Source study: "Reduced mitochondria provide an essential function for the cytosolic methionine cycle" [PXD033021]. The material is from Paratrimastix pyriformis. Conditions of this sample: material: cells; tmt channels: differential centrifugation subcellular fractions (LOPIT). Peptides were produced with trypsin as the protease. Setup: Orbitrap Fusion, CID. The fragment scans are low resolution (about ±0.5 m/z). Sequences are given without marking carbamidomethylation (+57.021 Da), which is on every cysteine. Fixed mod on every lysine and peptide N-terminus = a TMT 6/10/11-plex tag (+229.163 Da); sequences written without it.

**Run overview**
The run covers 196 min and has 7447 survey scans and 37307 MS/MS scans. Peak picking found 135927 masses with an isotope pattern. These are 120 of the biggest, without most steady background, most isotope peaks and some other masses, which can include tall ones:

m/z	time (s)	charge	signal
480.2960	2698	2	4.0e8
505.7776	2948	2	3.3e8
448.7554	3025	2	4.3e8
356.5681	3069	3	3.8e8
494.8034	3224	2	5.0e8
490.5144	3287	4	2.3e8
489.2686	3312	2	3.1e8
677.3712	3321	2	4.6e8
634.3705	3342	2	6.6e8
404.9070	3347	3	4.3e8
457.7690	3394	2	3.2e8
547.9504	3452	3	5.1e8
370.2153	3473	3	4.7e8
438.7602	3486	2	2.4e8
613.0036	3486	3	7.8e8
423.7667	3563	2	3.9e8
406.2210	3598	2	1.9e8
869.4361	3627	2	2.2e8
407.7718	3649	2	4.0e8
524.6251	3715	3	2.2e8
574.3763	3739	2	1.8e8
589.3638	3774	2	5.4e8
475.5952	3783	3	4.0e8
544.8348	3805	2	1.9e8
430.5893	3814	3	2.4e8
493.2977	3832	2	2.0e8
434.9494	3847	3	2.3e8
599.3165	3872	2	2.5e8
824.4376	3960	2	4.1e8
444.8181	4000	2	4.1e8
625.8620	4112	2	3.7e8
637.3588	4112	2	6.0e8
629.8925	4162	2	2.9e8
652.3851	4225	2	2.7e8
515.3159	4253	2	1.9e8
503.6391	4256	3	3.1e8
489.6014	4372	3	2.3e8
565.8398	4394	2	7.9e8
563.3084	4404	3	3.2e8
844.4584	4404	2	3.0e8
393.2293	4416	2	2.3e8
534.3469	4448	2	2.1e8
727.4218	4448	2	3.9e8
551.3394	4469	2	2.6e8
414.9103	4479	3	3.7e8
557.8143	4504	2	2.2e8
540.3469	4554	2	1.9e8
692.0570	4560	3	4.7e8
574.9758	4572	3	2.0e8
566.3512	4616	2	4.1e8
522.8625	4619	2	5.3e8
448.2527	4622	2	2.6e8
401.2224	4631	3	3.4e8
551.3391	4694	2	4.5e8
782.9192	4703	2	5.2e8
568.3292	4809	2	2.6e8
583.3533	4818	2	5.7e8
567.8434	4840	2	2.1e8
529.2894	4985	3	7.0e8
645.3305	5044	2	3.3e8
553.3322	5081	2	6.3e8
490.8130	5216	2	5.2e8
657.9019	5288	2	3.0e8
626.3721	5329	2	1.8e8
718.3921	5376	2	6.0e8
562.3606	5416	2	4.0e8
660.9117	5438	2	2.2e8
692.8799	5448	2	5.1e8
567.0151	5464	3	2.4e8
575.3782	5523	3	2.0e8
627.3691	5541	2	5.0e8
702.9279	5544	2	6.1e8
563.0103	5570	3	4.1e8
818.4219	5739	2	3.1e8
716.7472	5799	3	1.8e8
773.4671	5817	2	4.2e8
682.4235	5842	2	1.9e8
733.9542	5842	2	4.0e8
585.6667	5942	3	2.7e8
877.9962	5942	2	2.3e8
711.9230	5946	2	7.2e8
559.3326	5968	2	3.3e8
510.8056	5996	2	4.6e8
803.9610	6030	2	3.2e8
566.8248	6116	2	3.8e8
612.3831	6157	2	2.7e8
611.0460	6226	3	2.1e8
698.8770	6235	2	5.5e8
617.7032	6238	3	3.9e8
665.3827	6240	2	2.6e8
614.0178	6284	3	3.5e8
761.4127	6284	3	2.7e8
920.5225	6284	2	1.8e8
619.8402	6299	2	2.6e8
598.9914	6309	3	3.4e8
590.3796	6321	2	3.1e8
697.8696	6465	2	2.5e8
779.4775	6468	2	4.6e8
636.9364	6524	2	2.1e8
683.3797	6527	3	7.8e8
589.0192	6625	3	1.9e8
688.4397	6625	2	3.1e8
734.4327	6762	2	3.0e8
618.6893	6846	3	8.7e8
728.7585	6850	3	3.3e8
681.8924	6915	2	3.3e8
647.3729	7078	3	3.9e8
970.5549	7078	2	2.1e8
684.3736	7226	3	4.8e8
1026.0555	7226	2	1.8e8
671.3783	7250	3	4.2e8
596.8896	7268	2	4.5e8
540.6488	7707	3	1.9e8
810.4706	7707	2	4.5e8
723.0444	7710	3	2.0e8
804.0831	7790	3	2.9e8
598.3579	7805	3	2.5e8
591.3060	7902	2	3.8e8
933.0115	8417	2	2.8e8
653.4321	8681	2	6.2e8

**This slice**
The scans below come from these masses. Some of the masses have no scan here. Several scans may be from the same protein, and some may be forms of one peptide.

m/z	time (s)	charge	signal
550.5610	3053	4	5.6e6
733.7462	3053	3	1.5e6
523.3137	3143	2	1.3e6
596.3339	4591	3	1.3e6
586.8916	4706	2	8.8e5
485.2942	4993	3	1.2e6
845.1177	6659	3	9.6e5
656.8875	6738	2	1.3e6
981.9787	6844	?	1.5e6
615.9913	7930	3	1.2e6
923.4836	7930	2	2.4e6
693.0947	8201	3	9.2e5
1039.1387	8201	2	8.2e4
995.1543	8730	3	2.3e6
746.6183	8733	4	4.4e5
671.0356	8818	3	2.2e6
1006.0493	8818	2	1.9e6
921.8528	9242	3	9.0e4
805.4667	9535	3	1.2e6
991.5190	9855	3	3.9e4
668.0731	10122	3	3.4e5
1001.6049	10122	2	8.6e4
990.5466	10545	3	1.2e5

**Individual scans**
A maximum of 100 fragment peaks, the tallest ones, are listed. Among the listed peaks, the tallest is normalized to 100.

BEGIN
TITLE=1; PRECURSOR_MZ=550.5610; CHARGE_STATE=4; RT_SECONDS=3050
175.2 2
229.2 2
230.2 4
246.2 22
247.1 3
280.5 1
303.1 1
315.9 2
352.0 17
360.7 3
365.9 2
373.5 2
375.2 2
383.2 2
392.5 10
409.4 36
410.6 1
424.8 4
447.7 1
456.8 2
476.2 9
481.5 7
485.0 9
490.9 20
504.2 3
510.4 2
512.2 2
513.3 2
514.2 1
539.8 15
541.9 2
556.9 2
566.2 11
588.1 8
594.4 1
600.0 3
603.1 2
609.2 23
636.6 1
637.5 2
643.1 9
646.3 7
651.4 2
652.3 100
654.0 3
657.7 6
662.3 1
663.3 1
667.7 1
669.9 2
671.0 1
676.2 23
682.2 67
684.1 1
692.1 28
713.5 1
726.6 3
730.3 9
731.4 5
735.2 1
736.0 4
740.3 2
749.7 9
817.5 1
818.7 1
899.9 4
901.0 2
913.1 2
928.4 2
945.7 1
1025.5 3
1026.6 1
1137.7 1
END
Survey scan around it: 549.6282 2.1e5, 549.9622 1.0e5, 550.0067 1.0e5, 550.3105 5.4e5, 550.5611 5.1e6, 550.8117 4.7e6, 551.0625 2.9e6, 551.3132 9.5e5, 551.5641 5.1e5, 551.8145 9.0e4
Putative IDs:
* KDDKPPTPEEEAR (confident, 99%)
Marked peaks: y2 246.2; b2++ 352.0; y3 375.2; b3++ 409.4; b7+++ 490.9; y4 504.2; b9+++ 566.2; b4++ 588.1; b10+++ 609.2; b11+++ 652.3; b6-H2O++ or b12+++ 676.2; y10++ 692.1; b7-H2O++ 726.6; y6 730.3; y6 isotope 731.4; y11++ 749.7; y9 1025.5; y9 isotope 1026.6

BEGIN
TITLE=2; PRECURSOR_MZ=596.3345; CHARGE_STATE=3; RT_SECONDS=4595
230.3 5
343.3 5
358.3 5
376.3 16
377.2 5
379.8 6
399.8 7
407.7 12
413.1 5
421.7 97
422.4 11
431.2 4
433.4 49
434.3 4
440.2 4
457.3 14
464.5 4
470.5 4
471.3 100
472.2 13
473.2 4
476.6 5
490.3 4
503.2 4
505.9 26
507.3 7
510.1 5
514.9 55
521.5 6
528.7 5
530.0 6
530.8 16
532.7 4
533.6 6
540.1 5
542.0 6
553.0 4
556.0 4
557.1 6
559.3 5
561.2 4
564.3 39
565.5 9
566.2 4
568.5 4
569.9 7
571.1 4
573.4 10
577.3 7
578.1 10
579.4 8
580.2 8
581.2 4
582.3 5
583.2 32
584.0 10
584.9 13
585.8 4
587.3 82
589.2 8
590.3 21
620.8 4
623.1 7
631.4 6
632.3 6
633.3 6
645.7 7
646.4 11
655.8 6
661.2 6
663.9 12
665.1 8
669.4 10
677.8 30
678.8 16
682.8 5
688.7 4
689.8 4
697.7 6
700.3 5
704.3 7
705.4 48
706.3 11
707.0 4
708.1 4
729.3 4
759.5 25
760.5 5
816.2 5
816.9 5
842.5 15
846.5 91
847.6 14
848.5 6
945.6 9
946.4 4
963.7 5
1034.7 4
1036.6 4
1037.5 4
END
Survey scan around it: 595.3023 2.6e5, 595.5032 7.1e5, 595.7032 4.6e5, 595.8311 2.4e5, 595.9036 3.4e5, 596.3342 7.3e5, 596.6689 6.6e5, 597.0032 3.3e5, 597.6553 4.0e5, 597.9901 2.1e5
Putative IDs:
* YLAQHVSYYGK (fairly confident, 95%)
Marked peaks: y1-H2O 358.3; y1 376.3; y1 isotope 377.2; b5++ 421.7; y2 433.4; y2 isotope 434.3; b6++ 471.3; b7-H2O++ 505.9; b7++ 514.9; y3-NH3 579.4; b8-H2O++ 587.3; precursor-H2O+++ 590.3; b9++ 677.8; b4 705.4; b4 isotope 706.3; y4 759.5; y4 isotope 760.5; b5 842.5; y5 846.5; y5 isotope 847.6; y6 945.6; y6 isotope 946.4

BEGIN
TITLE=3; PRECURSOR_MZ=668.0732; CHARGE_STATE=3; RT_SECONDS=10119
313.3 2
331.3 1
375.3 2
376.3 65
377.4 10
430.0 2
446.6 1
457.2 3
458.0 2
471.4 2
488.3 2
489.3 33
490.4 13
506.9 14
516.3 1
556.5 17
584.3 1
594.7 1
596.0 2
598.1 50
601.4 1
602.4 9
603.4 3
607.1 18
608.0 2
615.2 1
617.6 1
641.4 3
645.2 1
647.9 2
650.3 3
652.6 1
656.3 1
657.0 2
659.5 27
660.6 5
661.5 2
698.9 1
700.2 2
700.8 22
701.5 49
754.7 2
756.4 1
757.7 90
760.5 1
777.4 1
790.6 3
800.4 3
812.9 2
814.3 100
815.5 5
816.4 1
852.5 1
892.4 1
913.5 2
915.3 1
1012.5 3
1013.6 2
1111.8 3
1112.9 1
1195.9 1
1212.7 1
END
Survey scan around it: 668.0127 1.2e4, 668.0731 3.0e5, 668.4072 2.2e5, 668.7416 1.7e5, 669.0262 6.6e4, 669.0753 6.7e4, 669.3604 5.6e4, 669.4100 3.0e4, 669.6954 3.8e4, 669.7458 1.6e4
Putative IDs:
* ALEAADLVVTMGLLK (confident, 99%)
Marked peaks: y1 376.3; y1 isotope 377.4; b7++ 457.2; y2-H2O 471.4; y2 489.3; y2 isotope 490.4; b8++ 506.9; b9++ 556.5; b10-H2O++ 598.1; y3 602.4; y3 isotope 603.4; b10++ 607.1; y4-H2O 641.4; y4 or y10++ 659.5; b12++ 700.8; b13++ 757.7; y5 790.6; b6 800.4; b14++ 814.3; b8 1012.5; b8 isotope 1013.6; b9 1111.8; b9 isotope 1112.9; b10 1212.7

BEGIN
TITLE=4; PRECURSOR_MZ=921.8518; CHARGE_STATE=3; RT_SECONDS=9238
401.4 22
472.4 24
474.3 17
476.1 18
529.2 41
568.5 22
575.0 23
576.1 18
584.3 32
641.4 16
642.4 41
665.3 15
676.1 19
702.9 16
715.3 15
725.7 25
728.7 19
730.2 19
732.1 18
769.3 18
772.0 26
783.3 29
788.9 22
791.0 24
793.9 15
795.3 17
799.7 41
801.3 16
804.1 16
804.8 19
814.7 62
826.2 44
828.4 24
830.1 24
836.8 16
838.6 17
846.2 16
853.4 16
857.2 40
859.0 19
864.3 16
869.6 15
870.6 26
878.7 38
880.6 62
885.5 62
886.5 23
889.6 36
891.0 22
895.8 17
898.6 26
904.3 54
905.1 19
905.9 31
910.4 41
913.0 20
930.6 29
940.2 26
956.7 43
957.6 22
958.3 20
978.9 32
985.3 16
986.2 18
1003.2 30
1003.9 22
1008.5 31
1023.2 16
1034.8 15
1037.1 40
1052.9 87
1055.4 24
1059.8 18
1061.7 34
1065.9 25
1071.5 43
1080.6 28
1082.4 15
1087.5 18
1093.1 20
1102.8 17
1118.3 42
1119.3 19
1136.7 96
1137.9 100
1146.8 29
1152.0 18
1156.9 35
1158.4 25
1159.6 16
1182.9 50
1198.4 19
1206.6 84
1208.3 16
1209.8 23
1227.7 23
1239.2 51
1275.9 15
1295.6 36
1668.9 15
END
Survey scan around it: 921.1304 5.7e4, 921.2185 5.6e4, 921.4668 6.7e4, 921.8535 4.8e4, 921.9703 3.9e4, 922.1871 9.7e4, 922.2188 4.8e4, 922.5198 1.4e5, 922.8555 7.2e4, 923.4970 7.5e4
Putative IDs:
* GALLGPAAQQPLM(+15.99)ADGAAGSVLGALIR (confident, 99%)
Marked peaks: y3 401.4; y4 472.4; y5 529.2; b4 584.3; b5 641.4; y6 642.4; y17++ 814.7; y8 828.4; y18++ 878.7; b8 880.6; y9 885.5; y9 isotope 886.5; b17++ 904.3; b18++ 940.2; y10 956.7; y10 isotope 957.6; b20-H2O++ 1003.2; b9 1008.5; b21++ 1061.7; b22++ 1118.3; b10 1136.7; b23++ 1146.8; b26++ 1295.6

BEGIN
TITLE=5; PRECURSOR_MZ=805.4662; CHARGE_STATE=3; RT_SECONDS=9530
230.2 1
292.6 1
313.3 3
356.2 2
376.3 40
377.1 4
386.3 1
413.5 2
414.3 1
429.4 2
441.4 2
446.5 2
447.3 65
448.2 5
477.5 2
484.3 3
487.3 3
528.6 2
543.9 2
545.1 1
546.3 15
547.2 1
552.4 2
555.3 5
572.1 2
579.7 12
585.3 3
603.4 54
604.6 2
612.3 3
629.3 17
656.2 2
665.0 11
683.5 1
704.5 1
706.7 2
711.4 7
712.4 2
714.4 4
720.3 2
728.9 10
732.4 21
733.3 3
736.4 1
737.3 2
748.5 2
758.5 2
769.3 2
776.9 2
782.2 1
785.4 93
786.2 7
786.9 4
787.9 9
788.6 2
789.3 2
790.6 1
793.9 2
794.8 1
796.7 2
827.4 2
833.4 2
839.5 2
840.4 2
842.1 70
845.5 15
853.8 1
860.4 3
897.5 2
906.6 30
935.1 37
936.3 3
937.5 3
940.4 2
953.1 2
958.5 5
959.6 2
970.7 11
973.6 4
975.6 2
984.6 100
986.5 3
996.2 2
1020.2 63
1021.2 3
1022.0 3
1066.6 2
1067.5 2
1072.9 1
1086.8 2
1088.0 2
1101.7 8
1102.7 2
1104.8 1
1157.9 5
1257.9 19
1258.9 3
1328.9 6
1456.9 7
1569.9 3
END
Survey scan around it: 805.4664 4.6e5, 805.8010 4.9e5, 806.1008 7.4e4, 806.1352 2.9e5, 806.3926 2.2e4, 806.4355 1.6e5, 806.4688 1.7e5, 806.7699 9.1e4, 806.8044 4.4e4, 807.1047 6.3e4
Putative IDs:
* ALSACQLQGVAQLIEGVAK (confident, 99%)
Marked peaks: y1 376.3; y1 isotope 377.1; y2 447.3; y2 isotope 448.2; y8++ 543.9; y3 546.3; y3 isotope 547.2; b9++ or y9++ 579.7; y4-H2O 585.3; y4 603.4; y4 isotope 604.6; b10++ or y10++ 629.3; b11++ 665.0; b12++ 728.9; y5 or b5 732.4; b13++ 785.4; y14++ or b14++ 842.1; y6 845.5; b6 860.4; b15++ 906.6; b16++ 935.1; y7 958.5; y7 isotope 959.6; b7 973.6; b17++ 984.6; b18++ 1020.2; b8 1101.7; b8 isotope 1102.7; y9 1157.9; b10 1257.9; b10 isotope 1258.9; b11 1328.9; b12 1456.9; b13 1569.9

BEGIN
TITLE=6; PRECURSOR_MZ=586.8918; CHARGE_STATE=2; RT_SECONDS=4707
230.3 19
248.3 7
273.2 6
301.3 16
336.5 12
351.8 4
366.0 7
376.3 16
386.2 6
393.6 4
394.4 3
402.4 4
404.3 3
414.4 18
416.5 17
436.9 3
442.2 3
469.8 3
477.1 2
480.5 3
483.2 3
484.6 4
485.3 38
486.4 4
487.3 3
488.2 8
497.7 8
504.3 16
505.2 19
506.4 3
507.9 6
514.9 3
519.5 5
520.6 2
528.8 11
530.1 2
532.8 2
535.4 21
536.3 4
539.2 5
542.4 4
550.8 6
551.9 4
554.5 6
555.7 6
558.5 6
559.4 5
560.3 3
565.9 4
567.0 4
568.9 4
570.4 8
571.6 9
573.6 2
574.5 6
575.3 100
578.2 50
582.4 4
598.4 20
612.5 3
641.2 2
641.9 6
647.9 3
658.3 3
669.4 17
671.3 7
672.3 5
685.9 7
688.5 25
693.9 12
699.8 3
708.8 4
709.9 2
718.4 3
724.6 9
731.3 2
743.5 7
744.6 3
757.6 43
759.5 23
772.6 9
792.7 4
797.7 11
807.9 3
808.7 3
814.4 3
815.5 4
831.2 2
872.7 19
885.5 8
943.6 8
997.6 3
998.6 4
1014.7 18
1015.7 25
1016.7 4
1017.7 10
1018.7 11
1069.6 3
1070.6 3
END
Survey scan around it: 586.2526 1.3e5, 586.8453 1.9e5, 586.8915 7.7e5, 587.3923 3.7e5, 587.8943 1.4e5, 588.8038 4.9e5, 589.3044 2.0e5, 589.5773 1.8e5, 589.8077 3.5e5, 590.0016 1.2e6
Putative IDs:
* AIALAQK (leaning, 75%)
* ALAIAQK (doubtful, 25%)
These differ only by I and L, which have the same mass.
Marked peaks (best match): a1 273.2; b1 301.3; y1 376.3; a2 386.2; b2 414.4; b3 485.3; y2 504.3; y3 575.3; precursor-H2O++ 578.2; b4 598.4; b5 669.4; y4 688.5; y5 759.5; b6 797.7; y6 872.7

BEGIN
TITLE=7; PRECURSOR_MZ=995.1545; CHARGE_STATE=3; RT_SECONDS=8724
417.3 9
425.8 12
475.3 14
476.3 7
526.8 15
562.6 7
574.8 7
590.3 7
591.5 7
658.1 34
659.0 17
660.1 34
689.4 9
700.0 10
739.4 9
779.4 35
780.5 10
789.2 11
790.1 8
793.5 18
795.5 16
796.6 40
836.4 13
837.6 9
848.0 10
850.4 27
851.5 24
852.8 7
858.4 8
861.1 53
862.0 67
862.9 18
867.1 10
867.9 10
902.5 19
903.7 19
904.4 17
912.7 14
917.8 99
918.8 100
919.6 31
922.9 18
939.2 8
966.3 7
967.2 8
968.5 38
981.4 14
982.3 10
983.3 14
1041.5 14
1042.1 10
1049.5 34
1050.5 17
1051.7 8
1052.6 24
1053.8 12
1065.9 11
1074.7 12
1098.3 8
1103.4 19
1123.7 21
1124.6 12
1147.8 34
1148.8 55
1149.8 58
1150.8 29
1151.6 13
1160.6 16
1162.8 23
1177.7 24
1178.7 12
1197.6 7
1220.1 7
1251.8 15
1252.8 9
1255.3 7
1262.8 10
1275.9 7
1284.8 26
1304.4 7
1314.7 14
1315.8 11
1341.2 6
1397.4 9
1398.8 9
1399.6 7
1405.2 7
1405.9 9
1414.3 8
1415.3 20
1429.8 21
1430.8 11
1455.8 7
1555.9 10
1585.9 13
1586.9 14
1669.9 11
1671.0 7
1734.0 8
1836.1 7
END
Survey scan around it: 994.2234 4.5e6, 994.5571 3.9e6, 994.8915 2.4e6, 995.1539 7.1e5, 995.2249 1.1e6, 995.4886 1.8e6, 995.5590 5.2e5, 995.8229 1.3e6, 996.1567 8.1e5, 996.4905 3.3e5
Putative IDs:
* SVTFDAMAAQFGVDHQFLENELER (confident, 99%)
Marked peaks: y3 417.3; y10++ 658.1; y5 660.1; b5 779.4; b5 isotope 780.5; y6 789.2; y13++ 793.5; b6 850.4; y14++ 867.1; y7 902.5; b15++ 904.4; y16++ 966.3; b7 981.4; b7 isotope 982.3; b17++ 1041.5; y8 1049.5; y8 isotope 1050.5; b8 1052.6; b18++ 1098.3; y19++ 1103.4; b9 1123.7; b9 isotope 1124.6; y20++ or y9-NH3 1160.6; b19++ 1162.8; y9 1177.7; y9 isotope 1178.7; b20++ 1220.1; b10 1251.8; b10 isotope 1252.8; y22++ 1284.8; y10 1314.7; y10 isotope 1315.8; b11 1398.8; b11 isotope 1399.6; b23++ 1405.2; y11 1429.8; y11 isotope 1430.8; b12 1455.8; y13 1585.9; y13 isotope 1586.9; b14 1669.9; b14 isotope 1671.0

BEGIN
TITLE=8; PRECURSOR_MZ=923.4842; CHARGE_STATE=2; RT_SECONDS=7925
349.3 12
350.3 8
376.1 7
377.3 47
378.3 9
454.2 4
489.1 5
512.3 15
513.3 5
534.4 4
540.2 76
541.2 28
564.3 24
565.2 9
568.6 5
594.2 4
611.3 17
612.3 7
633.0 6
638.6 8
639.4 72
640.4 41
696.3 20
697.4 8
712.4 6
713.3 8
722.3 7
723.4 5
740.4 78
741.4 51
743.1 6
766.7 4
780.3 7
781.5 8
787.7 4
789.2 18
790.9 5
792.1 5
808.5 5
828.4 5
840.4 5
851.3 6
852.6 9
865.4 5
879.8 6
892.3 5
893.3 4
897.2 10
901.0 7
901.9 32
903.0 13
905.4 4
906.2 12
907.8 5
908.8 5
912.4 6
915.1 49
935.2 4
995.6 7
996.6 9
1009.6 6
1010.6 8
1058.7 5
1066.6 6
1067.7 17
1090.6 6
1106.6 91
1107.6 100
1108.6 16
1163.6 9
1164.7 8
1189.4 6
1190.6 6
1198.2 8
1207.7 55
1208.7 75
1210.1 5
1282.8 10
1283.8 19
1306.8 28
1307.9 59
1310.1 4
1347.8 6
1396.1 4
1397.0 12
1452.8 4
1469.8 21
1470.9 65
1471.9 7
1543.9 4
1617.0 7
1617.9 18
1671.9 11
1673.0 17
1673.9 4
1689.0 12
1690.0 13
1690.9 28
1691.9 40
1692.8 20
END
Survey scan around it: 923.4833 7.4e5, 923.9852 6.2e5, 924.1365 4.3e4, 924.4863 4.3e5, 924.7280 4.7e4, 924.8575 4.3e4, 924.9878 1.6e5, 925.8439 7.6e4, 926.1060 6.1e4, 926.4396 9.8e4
Putative IDs:
* FYVTPSAASELFER (confident, 99%)
Marked peaks: a1 349.3; b1 377.3; b1 isotope 378.3; a2 512.3; b2 540.2; b2 isotope 541.2; y4 564.3; y4 isotope 565.2; a3 611.3; b3 639.4; a4 712.4; b4-H2O 722.3; b4 740.4; y6 780.3; y7 851.3; y8-NH3 905.4; b7 995.6; y9 1009.6; b8 1066.6; y10 1106.6; y11-NH3 1190.6; y11 1207.7; b10 1282.8; y12 1306.8; y13-NH3 1452.8; y13 1469.8; b13 1671.9

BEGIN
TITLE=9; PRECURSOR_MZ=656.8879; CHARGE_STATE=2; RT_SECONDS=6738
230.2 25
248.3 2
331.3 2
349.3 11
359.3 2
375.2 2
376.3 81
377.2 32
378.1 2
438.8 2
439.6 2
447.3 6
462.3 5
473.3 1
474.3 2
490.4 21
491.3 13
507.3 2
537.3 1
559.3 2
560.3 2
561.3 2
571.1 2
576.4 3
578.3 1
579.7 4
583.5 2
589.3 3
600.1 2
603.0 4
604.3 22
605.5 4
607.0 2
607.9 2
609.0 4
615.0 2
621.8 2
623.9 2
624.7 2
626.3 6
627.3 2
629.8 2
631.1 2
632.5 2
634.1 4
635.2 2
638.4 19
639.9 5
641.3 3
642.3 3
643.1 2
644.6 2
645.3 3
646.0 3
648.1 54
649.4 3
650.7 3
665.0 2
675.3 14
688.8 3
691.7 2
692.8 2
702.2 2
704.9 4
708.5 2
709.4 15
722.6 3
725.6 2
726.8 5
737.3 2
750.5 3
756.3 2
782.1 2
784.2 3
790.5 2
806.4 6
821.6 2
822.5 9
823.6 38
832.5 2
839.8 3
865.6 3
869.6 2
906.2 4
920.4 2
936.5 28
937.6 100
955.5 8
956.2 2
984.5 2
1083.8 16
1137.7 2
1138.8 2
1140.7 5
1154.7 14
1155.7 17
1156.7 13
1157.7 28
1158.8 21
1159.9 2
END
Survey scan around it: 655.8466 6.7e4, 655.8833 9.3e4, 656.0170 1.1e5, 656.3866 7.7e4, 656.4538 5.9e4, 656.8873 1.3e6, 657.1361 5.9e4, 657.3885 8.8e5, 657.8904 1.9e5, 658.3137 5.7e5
Putative IDs:
* FLNAFDK (confident, 99%)
Marked peaks: a1 349.3; y1 376.3; a2 462.3; b2 490.4; y2 491.3; a3 576.4; b3 604.3; b3 isotope 605.5; y3 638.4; precursor-H2O++ 648.1; b4 675.3; y4 709.4; y5-NH3 806.4; b5 822.5; y5 823.6; b6-NH3 920.4; y6 936.5; b6 937.6

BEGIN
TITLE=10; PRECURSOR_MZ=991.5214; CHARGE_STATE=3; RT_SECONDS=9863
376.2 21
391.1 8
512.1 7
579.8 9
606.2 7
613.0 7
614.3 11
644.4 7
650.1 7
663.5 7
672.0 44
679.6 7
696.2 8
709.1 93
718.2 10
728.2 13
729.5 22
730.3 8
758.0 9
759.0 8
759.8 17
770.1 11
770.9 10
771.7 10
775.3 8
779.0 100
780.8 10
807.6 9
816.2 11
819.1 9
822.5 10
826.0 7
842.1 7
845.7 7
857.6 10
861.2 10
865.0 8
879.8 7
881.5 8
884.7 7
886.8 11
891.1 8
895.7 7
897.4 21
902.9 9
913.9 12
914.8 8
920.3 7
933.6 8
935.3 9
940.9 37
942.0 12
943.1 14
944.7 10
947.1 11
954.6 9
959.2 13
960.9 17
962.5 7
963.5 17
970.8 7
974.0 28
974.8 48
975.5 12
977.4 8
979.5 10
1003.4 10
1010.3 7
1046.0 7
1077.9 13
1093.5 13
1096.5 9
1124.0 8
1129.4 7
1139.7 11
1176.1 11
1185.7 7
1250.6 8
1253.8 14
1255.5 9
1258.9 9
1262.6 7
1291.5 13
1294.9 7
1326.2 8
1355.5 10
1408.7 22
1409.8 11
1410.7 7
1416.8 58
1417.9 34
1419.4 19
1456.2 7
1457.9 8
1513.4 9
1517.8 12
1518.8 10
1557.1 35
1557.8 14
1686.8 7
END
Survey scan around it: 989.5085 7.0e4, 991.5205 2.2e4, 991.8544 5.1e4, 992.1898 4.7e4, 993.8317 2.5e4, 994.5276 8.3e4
Putative IDs:
* STPVDPSPFNALTPPEISIEAYLER (fairly confident, 90%)
Marked peaks: y6++ 391.1; b4 614.3; b11++ 672.0; y12++ 709.1; b5 729.5; b5 isotope 730.3; y13++ 759.8; b13-H2O++ 770.1; b13++ 779.0; y14++ 816.2; b16++ 940.9; y8-H2O 962.5; y8-NH3 963.5; y9 1093.5; b9-H2O 1139.7; b10-H2O 1253.8; y12 1416.8; y12 isotope 1417.9; y13 1517.8; y13 isotope 1518.8; b13 1557.1

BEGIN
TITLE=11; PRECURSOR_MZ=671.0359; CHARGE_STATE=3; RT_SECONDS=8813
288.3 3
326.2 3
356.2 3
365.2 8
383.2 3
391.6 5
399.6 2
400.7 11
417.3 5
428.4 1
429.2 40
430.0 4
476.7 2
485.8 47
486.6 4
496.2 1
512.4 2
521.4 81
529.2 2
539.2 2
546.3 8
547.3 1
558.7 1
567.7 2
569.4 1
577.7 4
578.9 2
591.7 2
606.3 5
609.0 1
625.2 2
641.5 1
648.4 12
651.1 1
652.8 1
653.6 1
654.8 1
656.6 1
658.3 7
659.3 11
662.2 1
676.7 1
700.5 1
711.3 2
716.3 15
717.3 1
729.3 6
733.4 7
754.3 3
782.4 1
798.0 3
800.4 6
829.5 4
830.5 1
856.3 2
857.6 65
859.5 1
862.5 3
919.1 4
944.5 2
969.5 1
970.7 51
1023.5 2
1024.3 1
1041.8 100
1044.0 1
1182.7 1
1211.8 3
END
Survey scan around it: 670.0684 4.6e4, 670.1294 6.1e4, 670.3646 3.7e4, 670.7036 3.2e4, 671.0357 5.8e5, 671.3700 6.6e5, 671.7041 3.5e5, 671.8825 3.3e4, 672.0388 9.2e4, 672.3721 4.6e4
Putative IDs:
* DALEAAGLPDLGLEELR (confident, 99%)
Marked peaks: y2 288.3; b6++ 400.7; y3 417.3; b7++ 429.2; b8++ 485.8; y9++ 521.4; y4 546.3; y4 isotope 547.3; y10++ 577.7; b10++ 591.7; y11++ 606.3; b11++ 648.4; b4 658.3; y5 659.3; b5-H2O 711.3; y6 716.3; y6 isotope 717.3; b5 729.3; b14++ 798.0; b6 800.4; y7 829.5; y7 isotope 830.5; b7 857.6; b15++ 862.5; b16++ 919.1; b8 970.7; y9 1041.8; y11 1211.8

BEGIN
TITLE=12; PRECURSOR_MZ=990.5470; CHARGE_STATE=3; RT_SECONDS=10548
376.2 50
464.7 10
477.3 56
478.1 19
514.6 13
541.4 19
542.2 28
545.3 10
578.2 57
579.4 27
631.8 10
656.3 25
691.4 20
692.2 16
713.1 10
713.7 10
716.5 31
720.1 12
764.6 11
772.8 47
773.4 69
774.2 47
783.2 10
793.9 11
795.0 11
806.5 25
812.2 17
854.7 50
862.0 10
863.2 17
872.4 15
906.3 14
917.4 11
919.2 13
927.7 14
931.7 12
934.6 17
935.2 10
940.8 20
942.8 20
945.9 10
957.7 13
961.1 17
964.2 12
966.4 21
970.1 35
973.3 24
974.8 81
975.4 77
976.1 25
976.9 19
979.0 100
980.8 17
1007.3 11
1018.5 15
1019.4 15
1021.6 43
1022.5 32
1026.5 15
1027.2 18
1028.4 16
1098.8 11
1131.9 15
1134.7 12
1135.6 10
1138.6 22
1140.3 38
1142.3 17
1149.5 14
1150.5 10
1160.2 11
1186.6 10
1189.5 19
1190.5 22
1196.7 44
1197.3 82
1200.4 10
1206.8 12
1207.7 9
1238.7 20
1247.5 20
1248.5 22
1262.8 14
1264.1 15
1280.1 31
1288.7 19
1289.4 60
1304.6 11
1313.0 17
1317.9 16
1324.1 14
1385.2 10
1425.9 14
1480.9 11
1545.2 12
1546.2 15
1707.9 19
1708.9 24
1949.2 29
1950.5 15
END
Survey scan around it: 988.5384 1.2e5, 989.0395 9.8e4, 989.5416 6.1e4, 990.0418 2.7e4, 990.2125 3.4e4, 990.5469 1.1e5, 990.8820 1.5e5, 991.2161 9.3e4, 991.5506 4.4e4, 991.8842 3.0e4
Putative IDs:
* VLVN(+0.98)GVDVYQNLYQLSQDITTK (fairly confident, 95%)
Marked peaks: y1 376.2; y2 477.3; b3 541.4; y3 578.2; y3 isotope 579.4; b4 656.3; y4 691.4; b11++ 716.5; b12++ 773.4; y5 806.5; b13++ 854.7; b7 927.7; y6 934.6; b15++ 974.8; b16++ 1018.5; y7 1021.6; y7 isotope 1022.5; b8 1026.5; y8 1134.7; y8 isotope 1135.6; b18++ 1140.3; b19++ 1196.7; y9 1262.8; b21-H2O++ 1288.7; y10 1425.9; b13 1707.9; b13 isotope 1708.9; b15 1949.2

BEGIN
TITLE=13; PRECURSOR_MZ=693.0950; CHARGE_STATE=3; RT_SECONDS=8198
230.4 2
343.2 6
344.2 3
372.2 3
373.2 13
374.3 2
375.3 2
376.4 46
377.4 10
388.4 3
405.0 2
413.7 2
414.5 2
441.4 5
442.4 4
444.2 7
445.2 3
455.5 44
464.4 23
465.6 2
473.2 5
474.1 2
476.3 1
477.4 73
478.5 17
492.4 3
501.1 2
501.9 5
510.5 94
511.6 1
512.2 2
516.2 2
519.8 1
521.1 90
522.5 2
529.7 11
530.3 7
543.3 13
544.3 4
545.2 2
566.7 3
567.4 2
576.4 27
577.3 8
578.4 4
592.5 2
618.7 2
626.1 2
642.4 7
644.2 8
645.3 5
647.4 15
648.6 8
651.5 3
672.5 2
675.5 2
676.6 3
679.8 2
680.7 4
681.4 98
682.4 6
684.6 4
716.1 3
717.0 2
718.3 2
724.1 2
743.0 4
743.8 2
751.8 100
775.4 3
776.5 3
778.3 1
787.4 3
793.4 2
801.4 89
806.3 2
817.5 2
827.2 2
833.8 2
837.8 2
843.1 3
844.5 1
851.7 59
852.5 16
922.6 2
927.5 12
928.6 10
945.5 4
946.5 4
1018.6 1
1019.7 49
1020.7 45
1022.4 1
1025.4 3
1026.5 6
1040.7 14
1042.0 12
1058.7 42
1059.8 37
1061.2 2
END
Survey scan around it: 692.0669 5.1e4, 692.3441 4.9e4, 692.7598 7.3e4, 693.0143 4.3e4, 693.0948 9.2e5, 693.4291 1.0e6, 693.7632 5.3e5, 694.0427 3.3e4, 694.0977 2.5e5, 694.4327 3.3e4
Putative IDs:
* LVTVTTTIPFQAVTK (confident, 99%)
Marked peaks: b1 343.2; y1 376.4; y1 isotope 377.4; b7-H2O++ 464.4; y2 477.4; y2 isotope 478.5; y7++ 510.5; b8-H2O++ 521.1; b8++ 529.7; b3 543.3; b3 isotope 544.3; y3 576.4; y3 isotope 577.3; b4 642.4; y4 647.4; b12++ 751.8; y5 775.4; b13++ 801.4; b14++ 851.7; y6 922.6; b7-H2O 927.5; b7 945.5; y7 1019.7; b8-H2O 1040.7; b8 1058.7

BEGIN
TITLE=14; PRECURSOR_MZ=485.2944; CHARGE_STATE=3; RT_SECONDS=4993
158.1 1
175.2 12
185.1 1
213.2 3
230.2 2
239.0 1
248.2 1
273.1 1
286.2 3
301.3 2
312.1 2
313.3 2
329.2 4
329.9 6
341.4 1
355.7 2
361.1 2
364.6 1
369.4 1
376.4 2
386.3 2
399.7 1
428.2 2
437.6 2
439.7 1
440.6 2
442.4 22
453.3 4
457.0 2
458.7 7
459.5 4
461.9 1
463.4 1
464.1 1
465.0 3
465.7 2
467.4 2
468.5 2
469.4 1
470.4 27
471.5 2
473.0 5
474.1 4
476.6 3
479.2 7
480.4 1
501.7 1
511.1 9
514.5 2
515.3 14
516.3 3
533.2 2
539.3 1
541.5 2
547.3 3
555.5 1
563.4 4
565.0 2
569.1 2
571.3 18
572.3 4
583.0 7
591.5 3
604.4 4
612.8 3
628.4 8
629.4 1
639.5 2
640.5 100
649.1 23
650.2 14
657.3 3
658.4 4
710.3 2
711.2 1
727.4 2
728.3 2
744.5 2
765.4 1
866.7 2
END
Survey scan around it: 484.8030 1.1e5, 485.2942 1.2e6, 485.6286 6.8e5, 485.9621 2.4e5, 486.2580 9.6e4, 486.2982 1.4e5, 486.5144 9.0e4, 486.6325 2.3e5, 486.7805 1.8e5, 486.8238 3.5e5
Putative IDs:
* VGELVRPLADR (confident, 99%)
Marked peaks: y1 175.2; y5++ 286.2; b1 329.2; y3 361.1; b6++ 442.4; y8++ 470.4; b3 515.3; b3 isotope 516.3; b8++ 547.3; y10++ 563.4; y5 571.3; y5 isotope 572.3; b9++ 583.0; b4 628.4; b4 isotope 629.4; b10++ 640.5

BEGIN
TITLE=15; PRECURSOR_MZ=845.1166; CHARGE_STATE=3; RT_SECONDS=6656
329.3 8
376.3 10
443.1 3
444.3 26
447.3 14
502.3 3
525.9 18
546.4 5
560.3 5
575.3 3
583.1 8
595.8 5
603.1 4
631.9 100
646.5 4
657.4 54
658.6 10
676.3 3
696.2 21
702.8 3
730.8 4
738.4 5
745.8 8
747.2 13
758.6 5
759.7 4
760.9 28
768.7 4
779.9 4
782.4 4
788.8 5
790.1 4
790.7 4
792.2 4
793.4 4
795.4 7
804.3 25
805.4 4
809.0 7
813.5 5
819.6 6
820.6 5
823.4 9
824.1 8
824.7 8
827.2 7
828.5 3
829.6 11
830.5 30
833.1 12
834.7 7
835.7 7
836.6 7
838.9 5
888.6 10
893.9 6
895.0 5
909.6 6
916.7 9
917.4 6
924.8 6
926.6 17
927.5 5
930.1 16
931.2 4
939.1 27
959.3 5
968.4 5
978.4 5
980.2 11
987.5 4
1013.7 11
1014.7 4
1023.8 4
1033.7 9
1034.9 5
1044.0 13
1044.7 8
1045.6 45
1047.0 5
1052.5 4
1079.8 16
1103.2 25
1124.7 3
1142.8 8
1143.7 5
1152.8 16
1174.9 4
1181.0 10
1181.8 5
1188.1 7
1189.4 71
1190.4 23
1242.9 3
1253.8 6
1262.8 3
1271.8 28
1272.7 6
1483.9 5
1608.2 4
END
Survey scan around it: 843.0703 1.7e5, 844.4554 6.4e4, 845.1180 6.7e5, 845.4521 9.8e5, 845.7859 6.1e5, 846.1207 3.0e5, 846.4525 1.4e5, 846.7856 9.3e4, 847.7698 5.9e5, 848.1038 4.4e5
Putative IDs:
* VDMTAFRPDEESPATPLAK (confident, 99%)
Marked peaks: y1 376.3; b2 444.3; y2 447.3; b7++ 525.9; b3 575.3; b9++ 631.9; y4 657.4; y4 isotope 658.6; b4 676.3; b10++ 696.2; y5 758.6; b11++ 760.9; b12++ 804.3; y6 829.6; b14++ 888.6; y7 926.6; y7 isotope 927.5; b15++ 939.1; y16++ 980.2; b16++ 987.5; y8 1013.7; y8 isotope 1014.7; b17++ 1044.0; y17++ 1045.6; b18++ 1079.8; y18++ 1103.2; y9 1142.8; y9 isotope 1143.7; y10 1271.8; y10 isotope 1272.7; y12 1483.9

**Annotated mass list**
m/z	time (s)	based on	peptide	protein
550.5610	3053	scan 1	KDDKPPTPEEEAR	26S proteasome non-ATPase regulatory subunit 6 (A0ABQ8UVM7)
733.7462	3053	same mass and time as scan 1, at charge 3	KDDKPPTPEEEAR	26S proteasome non-ATPase regulatory subunit 6 (A0ABQ8UVM7)
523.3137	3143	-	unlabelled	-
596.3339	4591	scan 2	YLAQHVSYYGK	26S proteasome non-ATPase regulatory subunit 6 (A0ABQ8UVM7)
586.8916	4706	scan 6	AIALAQK (I or L uncertain)	Uncharacterized protein (A0ABQ8UHT7)
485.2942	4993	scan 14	VGELVRPLADR	Phosphatidylinositol glycan anchor biosynthesis class U protein (A0ABQ8UVR3)
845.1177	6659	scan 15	VDMTAFRPDEESPATPLAK	Crp/Fnr family transcriptional regulator (A0ABQ8URL4)
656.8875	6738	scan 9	FLNAFDK	Serine/threonine-protein phosphatase 4 regulatory subunit 2 (A0ABQ8UD30)
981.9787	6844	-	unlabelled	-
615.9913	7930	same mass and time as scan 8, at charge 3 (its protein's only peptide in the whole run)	FYVTPSAASELFER	Glucosamine-6-phosphate deaminase 1 (A0ABQ8USP2) (rests on one peptide)
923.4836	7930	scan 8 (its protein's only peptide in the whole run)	FYVTPSAASELFER	Glucosamine-6-phosphate deaminase 1 (A0ABQ8USP2) (rests on one peptide)
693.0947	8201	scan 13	LVTVTTTIPFQAVTK	Serine/threonine-protein phosphatase 4 regulatory subunit 2 (A0ABQ8UD30)
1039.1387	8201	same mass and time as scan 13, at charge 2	LVTVTTTIPFQAVTK	Serine/threonine-protein phosphatase 4 regulatory subunit 2 (A0ABQ8UD30)
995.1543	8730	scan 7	SVTFDAMAAQFGVDHQFLENELER	26S proteasome non-ATPase regulatory subunit 6 (A0ABQ8UVM7)
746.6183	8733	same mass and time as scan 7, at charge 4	SVTFDAMAAQFGVDHQFLENELER	26S proteasome non-ATPase regulatory subunit 6 (A0ABQ8UVM7)
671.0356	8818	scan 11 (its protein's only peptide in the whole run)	DALEAAGLPDLGLEELR	Queuine tRNA-ribosyltransferase catalytic subunit 1 (A0ABQ8UKM3) (rests on one peptide)
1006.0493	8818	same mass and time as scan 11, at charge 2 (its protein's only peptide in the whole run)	DALEAAGLPDLGLEELR	Queuine tRNA-ribosyltransferase catalytic subunit 1 (A0ABQ8UKM3) (rests on one peptide)
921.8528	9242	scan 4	GALLGPAAQQPLM(+15.99)ADGAAGSVLGALIR	Phosphatidylinositol glycan anchor biosynthesis class U protein (A0ABQ8UVR3)
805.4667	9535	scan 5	ALSACQLQGVAQLIEGVAK	Uncharacterized protein (A0ABQ8UHT7)
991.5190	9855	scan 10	STPVDPSPFNALTPPEISIEAYLER	Crp/Fnr family transcriptional regulator (A0ABQ8URL4)
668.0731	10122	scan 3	ALEAADLVVTMGLLK	Phosphatidylinositol glycan anchor biosynthesis class U protein (A0ABQ8UVR3)
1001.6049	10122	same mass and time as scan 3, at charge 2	ALEAADLVVTMGLLK	Phosphatidylinositol glycan anchor biosynthesis class U protein (A0ABQ8UVR3)
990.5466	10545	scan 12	VLVN(+0.98)GVDVYQNLYQLSQDITTK	Uncharacterized protein (A0ABQ8UHT7)

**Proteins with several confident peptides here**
- Scans 1, 2 and 7: 3 peptides of 26S proteasome non-ATPase regulatory subunit 6 (PAPYR_412, A0ABQ8UVM7). These scans cover residues 225-237, 425-435 and 451-474 of its 525 residues.
- Scans 3, 4 and 14: 3 peptides of Phosphatidylinositol glycan anchor biosynthesis class U protein (PAPYR_446, A0ABQ8UVR3). These scans cover residues 1533-1559, 1716-1726 and 2160-2174 of its 2279 residues.
- Scans 5, 6 and 12: 3 peptides of Uncharacterized protein (PAPYR_5319, A0ABQ8UHT7). These scans cover residues 56-62, 89-107 and 265-286 of its 887 residues.
- Scans 9 and 13: 2 peptides of Serine/threonine-protein phosphatase 4 regulatory subunit 2 (PAPYR_7471, A0ABQ8UD30). These scans cover residues 841-862 of its 1114 residues.
- Scans 10 and 15: 2 peptides of Crp/Fnr family transcriptional regulator (PAPYR_1900, A0ABQ8URL4). These scans cover residues 192-210 and 785-809 of its 1059 residues.